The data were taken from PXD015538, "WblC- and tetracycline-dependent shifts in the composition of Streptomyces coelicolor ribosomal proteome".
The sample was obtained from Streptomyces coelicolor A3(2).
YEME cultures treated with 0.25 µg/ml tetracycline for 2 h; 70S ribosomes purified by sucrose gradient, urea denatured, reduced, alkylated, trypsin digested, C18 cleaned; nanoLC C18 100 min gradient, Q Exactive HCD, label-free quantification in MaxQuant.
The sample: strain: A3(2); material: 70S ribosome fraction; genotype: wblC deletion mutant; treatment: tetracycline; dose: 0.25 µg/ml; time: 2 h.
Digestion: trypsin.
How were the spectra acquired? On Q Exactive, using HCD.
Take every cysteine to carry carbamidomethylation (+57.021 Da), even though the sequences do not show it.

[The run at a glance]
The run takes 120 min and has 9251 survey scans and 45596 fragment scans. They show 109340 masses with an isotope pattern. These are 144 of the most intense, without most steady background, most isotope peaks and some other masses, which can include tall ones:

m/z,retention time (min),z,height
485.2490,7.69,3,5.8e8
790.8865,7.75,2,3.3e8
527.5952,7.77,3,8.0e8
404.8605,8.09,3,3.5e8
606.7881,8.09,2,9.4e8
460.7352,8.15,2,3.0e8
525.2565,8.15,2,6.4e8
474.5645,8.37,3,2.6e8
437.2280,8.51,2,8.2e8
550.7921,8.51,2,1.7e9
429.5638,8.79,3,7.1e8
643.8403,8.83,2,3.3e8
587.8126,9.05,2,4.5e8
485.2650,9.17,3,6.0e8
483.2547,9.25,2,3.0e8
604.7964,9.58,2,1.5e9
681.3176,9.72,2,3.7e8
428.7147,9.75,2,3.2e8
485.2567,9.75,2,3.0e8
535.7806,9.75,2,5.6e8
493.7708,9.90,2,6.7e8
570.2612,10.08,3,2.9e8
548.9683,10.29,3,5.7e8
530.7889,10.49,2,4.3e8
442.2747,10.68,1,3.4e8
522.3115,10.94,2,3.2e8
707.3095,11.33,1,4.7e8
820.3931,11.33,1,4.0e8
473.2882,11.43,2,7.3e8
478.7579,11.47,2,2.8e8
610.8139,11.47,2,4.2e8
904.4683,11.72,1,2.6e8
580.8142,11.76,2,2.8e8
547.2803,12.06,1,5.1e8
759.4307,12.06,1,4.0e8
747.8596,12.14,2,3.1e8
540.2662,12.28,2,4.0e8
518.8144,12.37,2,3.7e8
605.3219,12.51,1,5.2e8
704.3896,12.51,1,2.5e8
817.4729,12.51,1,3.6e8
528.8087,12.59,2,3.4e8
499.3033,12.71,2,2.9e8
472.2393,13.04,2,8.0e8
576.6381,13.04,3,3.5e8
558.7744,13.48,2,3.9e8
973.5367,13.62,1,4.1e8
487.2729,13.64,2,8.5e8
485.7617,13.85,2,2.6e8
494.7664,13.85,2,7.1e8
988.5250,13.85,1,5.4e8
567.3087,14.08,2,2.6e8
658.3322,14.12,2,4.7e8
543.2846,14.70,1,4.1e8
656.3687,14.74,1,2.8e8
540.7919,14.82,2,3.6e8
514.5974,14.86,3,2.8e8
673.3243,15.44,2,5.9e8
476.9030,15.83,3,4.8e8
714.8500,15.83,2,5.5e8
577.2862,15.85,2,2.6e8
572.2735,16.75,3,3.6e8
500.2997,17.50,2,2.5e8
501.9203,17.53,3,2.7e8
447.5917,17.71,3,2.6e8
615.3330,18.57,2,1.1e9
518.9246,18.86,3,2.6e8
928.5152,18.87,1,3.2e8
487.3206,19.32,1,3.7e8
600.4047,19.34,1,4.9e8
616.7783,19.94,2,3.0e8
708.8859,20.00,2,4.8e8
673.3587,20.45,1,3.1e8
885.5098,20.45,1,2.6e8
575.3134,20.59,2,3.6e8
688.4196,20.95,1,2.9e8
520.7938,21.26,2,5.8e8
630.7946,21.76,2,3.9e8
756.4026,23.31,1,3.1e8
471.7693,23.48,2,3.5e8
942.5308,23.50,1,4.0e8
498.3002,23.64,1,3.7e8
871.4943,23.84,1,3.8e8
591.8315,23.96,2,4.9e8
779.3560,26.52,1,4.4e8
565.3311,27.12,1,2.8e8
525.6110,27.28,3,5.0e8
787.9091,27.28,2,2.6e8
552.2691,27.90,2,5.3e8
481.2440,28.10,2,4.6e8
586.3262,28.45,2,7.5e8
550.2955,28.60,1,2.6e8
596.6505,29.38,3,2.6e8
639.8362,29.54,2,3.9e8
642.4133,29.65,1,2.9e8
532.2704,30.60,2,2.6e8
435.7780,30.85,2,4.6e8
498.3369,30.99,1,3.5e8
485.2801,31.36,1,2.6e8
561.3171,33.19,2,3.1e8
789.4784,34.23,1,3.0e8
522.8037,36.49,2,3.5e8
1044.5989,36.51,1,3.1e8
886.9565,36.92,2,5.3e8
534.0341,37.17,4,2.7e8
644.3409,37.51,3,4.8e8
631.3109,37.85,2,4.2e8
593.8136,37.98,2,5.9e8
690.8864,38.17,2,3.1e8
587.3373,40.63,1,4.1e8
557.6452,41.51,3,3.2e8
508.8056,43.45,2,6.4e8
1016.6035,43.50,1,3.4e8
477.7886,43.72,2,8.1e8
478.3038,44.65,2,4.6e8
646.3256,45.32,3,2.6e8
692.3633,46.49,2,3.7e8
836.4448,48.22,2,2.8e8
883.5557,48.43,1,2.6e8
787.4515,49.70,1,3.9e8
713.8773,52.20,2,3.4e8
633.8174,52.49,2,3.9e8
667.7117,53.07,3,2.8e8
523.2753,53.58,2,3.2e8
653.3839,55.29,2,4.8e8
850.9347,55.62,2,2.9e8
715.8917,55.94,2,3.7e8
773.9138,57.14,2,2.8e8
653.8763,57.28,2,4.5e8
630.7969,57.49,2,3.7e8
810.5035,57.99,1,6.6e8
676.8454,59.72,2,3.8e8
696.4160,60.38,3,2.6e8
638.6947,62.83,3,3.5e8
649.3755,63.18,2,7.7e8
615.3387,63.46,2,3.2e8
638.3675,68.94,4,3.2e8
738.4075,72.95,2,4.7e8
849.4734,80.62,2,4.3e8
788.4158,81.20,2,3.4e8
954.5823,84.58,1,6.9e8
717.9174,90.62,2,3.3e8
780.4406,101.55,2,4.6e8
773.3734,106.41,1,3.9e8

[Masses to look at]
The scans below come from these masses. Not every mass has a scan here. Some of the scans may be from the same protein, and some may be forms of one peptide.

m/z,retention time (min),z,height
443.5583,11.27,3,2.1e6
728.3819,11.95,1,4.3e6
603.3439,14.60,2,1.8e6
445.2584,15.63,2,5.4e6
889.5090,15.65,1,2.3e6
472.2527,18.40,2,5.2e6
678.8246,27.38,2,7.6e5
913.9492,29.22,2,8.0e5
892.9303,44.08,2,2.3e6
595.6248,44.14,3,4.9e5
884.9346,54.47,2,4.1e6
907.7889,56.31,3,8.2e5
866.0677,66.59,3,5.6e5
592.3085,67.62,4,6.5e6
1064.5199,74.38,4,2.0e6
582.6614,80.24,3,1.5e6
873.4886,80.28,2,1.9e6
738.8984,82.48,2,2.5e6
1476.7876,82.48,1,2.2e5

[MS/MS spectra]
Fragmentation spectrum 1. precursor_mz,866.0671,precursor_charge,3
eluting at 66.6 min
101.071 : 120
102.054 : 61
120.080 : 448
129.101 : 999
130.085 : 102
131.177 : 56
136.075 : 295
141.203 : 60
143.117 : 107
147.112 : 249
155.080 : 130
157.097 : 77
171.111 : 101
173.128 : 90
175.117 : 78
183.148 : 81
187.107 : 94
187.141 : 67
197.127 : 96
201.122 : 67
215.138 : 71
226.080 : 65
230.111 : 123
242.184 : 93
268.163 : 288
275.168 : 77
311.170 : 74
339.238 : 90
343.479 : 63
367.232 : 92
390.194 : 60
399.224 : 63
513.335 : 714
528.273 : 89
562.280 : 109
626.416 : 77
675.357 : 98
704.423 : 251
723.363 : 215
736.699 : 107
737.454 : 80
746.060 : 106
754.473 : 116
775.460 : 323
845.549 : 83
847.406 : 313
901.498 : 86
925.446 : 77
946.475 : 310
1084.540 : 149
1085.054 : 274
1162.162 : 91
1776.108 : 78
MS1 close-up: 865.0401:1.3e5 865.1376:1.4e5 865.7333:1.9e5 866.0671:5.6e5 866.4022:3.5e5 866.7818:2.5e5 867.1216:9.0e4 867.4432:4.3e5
Likeliest peptide: GLTQYDEDENGNLTVVGDLATDAGK isolated at M+1
Assignment confidence: uncertain, 40%
Next best: GLTQYDEDEN(+0.98)GNLTVVGDLATDAGK (uncertain, 40%); GLTQYDEDENGN(+0.98)LTVVGDLATDAGK (outside chance, 10%)
A deamidated peptide is hard to tell from a heavier isotope of the unmodified one.
Source protein: BldKB, putative ABC transport system lipoprotein (bldKB, Q93IU2)
Marked peaks (top candidate):
immonium Q: 101.071
immonium E: 102.054
y1-H2O: 129.101
y1-NH3: 130.085
immonium Y: 136.075
a2: 143.117
y1: 147.112
b2: 171.111
y2-NH3: 187.107
y3: 275.168
y4: 390.194
y6: 562.280
y7: 675.357
y9: 847.406
y10: 946.475

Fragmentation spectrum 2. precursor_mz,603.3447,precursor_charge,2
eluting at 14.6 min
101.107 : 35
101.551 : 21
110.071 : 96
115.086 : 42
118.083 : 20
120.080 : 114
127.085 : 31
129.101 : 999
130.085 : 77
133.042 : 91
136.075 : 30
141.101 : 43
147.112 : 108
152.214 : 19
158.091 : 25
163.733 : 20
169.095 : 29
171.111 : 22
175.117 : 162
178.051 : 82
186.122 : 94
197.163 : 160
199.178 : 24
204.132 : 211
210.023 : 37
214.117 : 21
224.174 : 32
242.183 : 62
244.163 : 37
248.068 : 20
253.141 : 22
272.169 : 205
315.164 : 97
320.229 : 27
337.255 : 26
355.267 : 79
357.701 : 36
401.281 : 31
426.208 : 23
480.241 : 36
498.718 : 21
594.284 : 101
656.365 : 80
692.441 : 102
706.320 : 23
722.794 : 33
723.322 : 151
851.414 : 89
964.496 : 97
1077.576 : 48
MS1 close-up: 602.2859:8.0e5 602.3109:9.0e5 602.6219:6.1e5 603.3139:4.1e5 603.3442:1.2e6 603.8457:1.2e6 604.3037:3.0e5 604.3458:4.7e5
Likeliest peptide: KLIKEGGFEGK
Assignment confidence: secure, 99%
Source protein: BldKB, putative ABC transport system lipoprotein (bldKB, Q93IU2)
Marked peaks:
a1: 101.107
immonium F: 120.080
y1-H2O: 129.101
y1-NH3: 130.085
y1: 147.112
y2-H2O: 186.122
y2: 204.132
b2-H2O: 224.174
b2: 242.183
y3-H2O: 315.164
b3-H2O: 337.255
b3: 355.267
y8 2+: 426.208
y4: 480.241
y6: 594.284
y7: 723.322
y8: 851.414
y9: 964.496
y10: 1077.576

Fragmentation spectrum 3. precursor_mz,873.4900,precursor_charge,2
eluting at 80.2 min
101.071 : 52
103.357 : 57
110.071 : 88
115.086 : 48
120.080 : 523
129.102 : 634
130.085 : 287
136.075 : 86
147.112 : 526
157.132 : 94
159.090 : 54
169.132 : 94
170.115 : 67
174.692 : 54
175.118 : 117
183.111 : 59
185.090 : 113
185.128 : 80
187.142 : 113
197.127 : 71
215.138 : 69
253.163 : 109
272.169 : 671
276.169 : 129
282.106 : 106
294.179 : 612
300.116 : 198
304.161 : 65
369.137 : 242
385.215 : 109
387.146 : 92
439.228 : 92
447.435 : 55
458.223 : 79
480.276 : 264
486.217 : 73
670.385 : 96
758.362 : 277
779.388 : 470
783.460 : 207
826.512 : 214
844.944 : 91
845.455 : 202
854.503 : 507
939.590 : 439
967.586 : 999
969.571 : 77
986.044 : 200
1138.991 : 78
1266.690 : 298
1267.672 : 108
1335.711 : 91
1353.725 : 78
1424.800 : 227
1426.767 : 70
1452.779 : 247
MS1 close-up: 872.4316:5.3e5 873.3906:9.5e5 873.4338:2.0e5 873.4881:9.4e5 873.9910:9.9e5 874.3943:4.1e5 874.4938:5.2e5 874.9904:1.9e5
Likeliest peptide: LRDAITLALPSDSVFK
Assignment confidence: secure, 99%
Source protein: BldKB, putative ABC transport system lipoprotein (bldKB, Q93IU2)
Marked peaks:
immonium F: 120.080
y1-H2O: 129.102
y1-NH3: 130.085
y1: 147.112
internal-AI-CO: 157.132
internal-PS: 185.090
internal-AI: 185.128
internal-IT-CO: 187.142
internal-IT-H2O: 197.127
internal-IT: 215.138
b2-NH3: 253.163
y2-H2O: 276.169
internal-PSD-H2O: 282.106
y2: 294.179
internal-PSD: 300.116
b3: 385.215
internal-PSDS: 387.146
b4-NH3: 439.228
y4: 480.276
internal-PSDSV: 486.217
b6: 670.385
y7: 779.388
b7: 783.460
a8: 826.512
b8: 854.503
a9: 939.590
b9: 967.586
b12: 1266.690
b13-H2O: 1335.711
b13: 1353.725
a14: 1424.800
b14: 1452.779

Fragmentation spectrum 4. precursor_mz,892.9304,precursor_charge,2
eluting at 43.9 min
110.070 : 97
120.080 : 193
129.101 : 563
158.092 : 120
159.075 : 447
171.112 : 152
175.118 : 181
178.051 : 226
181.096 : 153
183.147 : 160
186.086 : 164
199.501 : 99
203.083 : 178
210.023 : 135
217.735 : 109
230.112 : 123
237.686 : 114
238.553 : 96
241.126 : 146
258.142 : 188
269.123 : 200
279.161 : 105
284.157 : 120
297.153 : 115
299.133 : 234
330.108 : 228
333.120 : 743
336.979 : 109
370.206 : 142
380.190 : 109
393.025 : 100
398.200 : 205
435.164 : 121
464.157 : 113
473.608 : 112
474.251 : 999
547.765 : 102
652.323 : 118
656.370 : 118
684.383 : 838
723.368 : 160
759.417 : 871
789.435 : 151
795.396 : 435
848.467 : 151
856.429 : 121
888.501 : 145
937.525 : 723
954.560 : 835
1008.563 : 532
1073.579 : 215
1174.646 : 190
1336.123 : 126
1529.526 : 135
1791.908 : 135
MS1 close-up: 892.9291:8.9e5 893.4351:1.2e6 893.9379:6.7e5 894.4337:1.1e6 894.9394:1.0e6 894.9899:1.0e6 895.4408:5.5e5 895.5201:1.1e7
Likeliest peptide: NAM(+15.99)MFTGQVATTQLQK
Assignment confidence: probable, 85%
Source protein: BldKB, putative ABC transport system lipoprotein (bldKB, Q93IU2)
Marked peaks:
immonium F: 120.080
y1-H2O: 129.101
a2: 158.092
b2: 186.086
y2-NH3: 258.142
b3-CH4SO: 269.123
b3: 333.120
b4: 464.157
y7: 789.435
y8: 888.501
y10: 1073.579

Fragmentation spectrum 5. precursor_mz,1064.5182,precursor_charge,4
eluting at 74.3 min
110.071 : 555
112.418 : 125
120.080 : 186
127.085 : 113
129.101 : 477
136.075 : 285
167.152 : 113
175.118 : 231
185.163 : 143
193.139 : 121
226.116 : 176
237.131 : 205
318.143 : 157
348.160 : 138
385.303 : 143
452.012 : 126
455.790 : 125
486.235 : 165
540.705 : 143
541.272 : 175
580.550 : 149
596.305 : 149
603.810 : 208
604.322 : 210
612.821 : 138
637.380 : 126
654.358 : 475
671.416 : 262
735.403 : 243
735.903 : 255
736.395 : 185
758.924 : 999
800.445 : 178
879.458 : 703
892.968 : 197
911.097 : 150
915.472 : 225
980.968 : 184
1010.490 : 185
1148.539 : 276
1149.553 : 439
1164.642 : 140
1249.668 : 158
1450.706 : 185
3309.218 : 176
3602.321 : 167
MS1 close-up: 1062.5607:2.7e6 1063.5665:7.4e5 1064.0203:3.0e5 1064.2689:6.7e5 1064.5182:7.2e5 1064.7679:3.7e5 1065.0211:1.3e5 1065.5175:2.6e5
Likeliest peptide: TARPDLPQMLTMPGYSVVPEETDTKEKYDSAPVAAGPYK isolated at M+2
Assignment confidence: uncertain, 60%
Source protein: BldKB, putative ABC transport system lipoprotein (bldKB, Q93IU2), if the peptide is right
Marked peaks:
y1-H2O: 129.101
immonium Y: 136.075
internal-AGP: 226.116
internal-PGY: 318.143
b5: 541.272
b11-H2O 2+: 603.810
b11-NH3 2+: 604.322
b11 2+: 612.821
b6: 654.358
b8: 879.458
b9: 1010.490
y21 2+: 1148.539

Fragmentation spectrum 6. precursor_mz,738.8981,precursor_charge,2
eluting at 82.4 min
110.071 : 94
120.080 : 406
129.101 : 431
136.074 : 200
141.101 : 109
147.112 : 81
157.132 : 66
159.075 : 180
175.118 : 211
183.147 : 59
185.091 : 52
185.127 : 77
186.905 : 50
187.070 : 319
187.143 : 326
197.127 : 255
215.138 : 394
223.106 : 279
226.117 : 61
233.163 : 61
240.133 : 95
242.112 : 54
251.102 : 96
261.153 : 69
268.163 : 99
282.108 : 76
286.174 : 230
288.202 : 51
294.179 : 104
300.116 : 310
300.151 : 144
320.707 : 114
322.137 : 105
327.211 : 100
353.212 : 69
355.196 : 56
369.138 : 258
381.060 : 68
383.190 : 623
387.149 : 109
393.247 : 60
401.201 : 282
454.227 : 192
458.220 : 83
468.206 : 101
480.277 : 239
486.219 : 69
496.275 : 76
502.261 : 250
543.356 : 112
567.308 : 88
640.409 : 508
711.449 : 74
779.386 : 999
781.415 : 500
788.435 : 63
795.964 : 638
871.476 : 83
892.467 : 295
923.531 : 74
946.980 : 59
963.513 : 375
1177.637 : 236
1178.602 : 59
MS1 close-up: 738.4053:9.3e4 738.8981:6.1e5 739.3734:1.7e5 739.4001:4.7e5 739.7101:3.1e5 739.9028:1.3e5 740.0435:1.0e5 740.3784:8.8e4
Relative to scan 3, this peptide measures about 269.18 Da lighter. The peaks in common include scan 3's y1, y2, y4 and y7. Shifted by that mass: scan 3's b6 to 401.201 (b4 here).
Likeliest peptide: DAITLALPSDSVFK
Assignment confidence: secure, 99%
Source protein: BldKB, putative ABC transport system lipoprotein (bldKB, Q93IU2)
Marked peaks:
immonium F: 120.080
y1-H2O: 129.101
y1: 147.112
a2: 159.075
b2: 187.070
internal-AIT-H2O: 268.163
internal-PSD-H2O: 282.108
internal-AIT: 286.174
y2: 294.179
internal-PSD: 300.116
b3: 300.151
b4-H2O: 383.190
internal-PSDS: 387.149
y3: 393.247
b4: 401.201
y4: 480.277
internal-PSDSV: 486.219
b5-H2O: 496.275
b6-H2O: 567.308
y7: 779.386
y8: 892.467
y9: 963.513
y11: 1177.637

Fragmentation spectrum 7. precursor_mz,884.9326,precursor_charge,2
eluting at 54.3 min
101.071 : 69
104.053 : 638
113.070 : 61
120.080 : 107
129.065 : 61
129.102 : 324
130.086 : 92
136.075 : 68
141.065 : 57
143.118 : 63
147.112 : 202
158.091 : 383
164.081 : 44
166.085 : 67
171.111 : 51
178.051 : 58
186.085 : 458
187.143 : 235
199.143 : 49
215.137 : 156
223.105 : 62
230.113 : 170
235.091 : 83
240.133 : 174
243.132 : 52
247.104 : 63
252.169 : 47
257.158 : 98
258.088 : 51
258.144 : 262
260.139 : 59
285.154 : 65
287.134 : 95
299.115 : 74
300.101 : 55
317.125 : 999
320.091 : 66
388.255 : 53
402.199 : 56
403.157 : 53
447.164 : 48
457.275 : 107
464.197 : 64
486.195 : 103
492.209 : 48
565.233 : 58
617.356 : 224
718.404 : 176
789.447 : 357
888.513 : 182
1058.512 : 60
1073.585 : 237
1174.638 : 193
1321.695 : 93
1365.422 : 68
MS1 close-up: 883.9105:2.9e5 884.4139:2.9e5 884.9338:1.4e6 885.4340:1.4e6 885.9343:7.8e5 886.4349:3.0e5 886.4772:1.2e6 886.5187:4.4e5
Compared with scan 4, this peptide measures about 16.00 Da lighter. Recurring here: scan 4's b2, y7, y8 and y10. Moved by the same mass: that scan's b3 to 317.125.
Likeliest peptide: NAMMFTGQVATTQLQK
Assignment confidence: secure, 99%
Source protein: BldKB, putative ABC transport system lipoprotein (bldKB, Q93IU2)
Marked peaks:
immonium Q: 101.071
immonium M: 104.053
immonium F: 120.080
y1-H2O: 129.102
y1-NH3: 130.086
internal-VA-CO: 143.118
y1: 147.112
a2: 158.091
internal-VA: 171.111
b2: 186.085
internal-TQ: 230.113
y2-H2O: 257.158
y2-NH3: 258.144
internal-GQV: 285.154
internal-TGQ: 287.134
b3-H2O: 299.115
b3-NH3: 300.101
b3: 317.125
y3: 388.255
y5: 617.356
y6: 718.404
y7: 789.447
y8: 888.513
y10: 1073.585
y11: 1174.638
y12: 1321.695

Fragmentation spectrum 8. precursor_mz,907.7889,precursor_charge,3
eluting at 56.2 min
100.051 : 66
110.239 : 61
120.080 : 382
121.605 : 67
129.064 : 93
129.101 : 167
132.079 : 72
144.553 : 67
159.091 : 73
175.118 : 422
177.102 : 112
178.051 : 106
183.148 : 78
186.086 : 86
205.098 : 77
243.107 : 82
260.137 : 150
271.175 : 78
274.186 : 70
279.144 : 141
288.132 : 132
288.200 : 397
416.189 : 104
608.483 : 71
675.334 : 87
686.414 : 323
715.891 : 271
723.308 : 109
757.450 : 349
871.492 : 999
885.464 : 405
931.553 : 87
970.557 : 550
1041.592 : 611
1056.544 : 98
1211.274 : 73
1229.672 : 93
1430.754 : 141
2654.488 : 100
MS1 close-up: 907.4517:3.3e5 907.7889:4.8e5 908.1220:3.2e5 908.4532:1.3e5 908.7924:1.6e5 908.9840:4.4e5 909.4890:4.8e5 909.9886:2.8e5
Likeliest peptide: TWTYTLKDNLKDANGNPINSADIR isolated at M+1
Assignment confidence: probable, 85%
Source protein: BldKB, putative ABC transport system lipoprotein (bldKB, Q93IU2)
Marked peaks:
immonium W: 159.091
y1: 175.118
internal-ANG: 243.107
a2: 260.137
y2-NH3: 271.175
b2: 288.132
y2: 288.200
y6: 675.334
y8: 885.464
y10: 1056.544

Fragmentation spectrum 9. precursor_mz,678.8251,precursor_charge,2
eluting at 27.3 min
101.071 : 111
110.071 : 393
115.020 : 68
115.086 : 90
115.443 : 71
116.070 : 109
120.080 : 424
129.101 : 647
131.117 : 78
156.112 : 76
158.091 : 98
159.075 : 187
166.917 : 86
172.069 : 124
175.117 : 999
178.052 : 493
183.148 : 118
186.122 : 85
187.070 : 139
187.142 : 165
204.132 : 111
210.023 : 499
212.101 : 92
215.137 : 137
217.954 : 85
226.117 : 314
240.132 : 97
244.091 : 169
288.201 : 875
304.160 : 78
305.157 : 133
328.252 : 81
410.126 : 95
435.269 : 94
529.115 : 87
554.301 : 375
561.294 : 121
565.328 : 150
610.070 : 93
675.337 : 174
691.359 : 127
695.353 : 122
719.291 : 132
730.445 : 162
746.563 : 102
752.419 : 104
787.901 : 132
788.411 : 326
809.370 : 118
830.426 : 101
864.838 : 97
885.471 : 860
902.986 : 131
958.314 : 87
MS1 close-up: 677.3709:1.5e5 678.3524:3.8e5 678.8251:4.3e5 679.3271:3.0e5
Likeliest peptide: DANGNPINSADIR
Assignment confidence: secure, 98%
Source protein: BldKB, putative ABC transport system lipoprotein (bldKB, Q93IU2)
Marked peaks:
y1-NH3: 158.091
a2: 159.075
y1: 175.117
b2: 187.070
y2: 288.201
y5: 561.294
y6: 675.337
y7: 788.411
y8: 885.471

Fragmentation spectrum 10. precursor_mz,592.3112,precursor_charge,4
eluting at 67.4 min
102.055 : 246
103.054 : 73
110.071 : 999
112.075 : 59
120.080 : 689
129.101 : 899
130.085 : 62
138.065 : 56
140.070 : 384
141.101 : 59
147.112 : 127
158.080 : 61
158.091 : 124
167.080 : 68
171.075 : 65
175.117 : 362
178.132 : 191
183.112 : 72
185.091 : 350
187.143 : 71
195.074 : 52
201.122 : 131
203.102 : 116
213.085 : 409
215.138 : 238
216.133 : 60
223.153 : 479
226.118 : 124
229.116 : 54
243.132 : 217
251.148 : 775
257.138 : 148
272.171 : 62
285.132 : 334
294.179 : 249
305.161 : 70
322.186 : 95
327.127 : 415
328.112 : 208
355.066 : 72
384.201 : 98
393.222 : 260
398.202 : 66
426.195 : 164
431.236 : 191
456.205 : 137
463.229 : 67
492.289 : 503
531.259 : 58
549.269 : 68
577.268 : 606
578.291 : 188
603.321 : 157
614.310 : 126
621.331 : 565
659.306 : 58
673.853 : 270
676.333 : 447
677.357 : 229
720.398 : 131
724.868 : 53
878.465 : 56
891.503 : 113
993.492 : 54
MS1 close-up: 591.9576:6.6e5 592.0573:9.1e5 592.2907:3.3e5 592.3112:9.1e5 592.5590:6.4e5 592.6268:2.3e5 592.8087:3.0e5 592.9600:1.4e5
Likeliest peptide: HLPDNVLETPDDKTIVFHFK isolated at M+1
Assignment confidence: probable, 90%
Source protein: BldKB, putative ABC transport system lipoprotein (bldKB, Q93IU2)
Marked peaks:
immonium E: 102.055
immonium H: 110.071
immonium F: 120.080
y1-H2O: 129.101
y1-NH3: 130.085
y1: 147.112
a2: 223.153
b2: 251.148
y2: 294.179
internal-PDN: 327.127
internal-PDD: 328.112
internal-VFH: 384.201
internal-PDNV: 426.195
y3: 431.236
internal-PDDK: 456.205
b4: 463.229
b5: 577.268
b6-NH3: 659.306
y11 2+: 673.853
b6: 676.333
y7: 891.503

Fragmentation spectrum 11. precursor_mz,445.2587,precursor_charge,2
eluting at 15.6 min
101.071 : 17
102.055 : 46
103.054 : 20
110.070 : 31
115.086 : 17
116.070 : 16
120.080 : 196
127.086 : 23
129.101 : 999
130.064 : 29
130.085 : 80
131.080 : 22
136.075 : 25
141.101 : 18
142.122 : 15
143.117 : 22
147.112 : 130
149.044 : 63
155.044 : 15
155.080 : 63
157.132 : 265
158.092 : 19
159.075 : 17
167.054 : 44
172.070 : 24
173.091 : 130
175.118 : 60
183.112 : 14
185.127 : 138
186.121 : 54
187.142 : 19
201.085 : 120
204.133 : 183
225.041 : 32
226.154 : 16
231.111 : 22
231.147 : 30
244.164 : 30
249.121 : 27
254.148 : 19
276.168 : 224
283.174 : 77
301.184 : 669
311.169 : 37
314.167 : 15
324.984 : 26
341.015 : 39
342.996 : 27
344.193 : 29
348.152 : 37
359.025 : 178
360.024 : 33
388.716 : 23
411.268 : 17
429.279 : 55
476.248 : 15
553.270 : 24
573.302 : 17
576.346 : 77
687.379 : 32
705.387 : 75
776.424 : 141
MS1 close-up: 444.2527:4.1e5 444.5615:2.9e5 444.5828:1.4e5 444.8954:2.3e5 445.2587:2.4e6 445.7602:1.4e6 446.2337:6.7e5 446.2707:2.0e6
Likeliest peptide: IAEFKPGK
Assignment confidence: secure, 99%
Source protein: BldKB, putative ABC transport system lipoprotein (bldKB, Q93IU2)
Marked peaks:
immonium E: 102.055
immonium F: 120.080
internal-PG-CO: 127.086
y1-H2O: 129.101
y1-NH3: 130.085
y1: 147.112
internal-PG: 155.080
a2: 157.132
internal-AE-CO: 173.091
b2: 185.127
y2-H2O: 186.121
internal-AE: 201.085
y2: 204.133
internal-KP: 226.154
internal-FK: 276.168
y3-H2O: 283.174
y3: 301.184
b3: 314.167
y6-H2O 2+: 344.193
internal-AEF: 348.152
y7 2+: 388.716
y4-H2O: 411.268
y4: 429.279
internal-AEFK: 476.248
y5: 576.346
y6-H2O: 687.379
y6: 705.387
y7: 776.424

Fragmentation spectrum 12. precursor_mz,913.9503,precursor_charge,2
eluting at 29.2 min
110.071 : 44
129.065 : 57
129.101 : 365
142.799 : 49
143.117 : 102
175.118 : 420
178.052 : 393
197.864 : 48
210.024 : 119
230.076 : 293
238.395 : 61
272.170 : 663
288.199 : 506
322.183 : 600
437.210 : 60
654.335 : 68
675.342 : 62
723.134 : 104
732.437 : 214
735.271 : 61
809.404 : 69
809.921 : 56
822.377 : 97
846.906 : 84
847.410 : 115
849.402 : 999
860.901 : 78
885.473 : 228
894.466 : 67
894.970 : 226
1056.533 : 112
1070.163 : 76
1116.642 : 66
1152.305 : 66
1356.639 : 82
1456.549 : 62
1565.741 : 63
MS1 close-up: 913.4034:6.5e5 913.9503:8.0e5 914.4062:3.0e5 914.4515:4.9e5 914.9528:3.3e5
Compared with scan 9, the neutral mass is about 470.25 Da heavier. Recurring here: scan 9's y1, y2, y6 and y8.
Likeliest peptide: DNLKDANGNPINSADIR
Assignment confidence: probable, 90%
Source protein: BldKB, putative ABC transport system lipoprotein (bldKB, Q93IU2)
Marked peaks:
y1: 175.118
b2: 230.076
y2: 288.199
y6: 675.342
y8: 885.473
y10: 1056.533
y13: 1356.639

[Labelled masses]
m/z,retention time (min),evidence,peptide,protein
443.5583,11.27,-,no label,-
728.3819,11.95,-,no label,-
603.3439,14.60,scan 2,KLIKEGGFEGK,bldKB
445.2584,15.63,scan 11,IAEFKPGK,bldKB
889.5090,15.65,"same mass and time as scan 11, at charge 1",IAEFKPGK,bldKB
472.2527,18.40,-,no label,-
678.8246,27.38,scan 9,DANGNPINSADIR,bldKB
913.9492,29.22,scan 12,DNLKDANGNPINSADIR,bldKB
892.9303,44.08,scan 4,NAM(+15.99)MFTGQVATTQLQK,bldKB
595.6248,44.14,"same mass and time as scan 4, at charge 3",NAM(+15.99)MFTGQVATTQLQK,bldKB
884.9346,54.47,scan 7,NAMMFTGQVATTQLQK,bldKB
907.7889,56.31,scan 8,TWTYTLKDNLKDANGNPINSADIR isolated at M+1,bldKB
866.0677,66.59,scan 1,GLTQYDEDENGNLTVVGDLATDAGK isolated at M+1 (uncertain),bldKB
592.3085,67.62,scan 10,HLPDNVLETPDDKTIVFHFK isolated at M+1,bldKB
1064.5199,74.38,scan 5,TARPDLPQMLTMPGYSVVPEETDTKEKYDSAPVAAGPYK isolated at M+2 (uncertain),"bldKB, if the peptide is right"
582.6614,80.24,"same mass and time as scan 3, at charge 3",LRDAITLALPSDSVFK,bldKB
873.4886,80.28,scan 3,LRDAITLALPSDSVFK,bldKB
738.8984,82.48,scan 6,DAITLALPSDSVFK,bldKB
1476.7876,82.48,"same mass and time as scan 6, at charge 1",DAITLALPSDSVFK,bldKB

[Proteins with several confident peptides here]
- Scans 1, 2, 3, 4, 6, 7, 8, 9, 10, 11 and 12: 10 peptides of BldKB, putative ABC transport system lipoprotein (bldKB, Q93IU2). These scans cover residues 107-131, 138-161, 202-221, 261-268, 317-332, 367-382 and 426-436 of its 600 residues. Scan 5 may belong here too.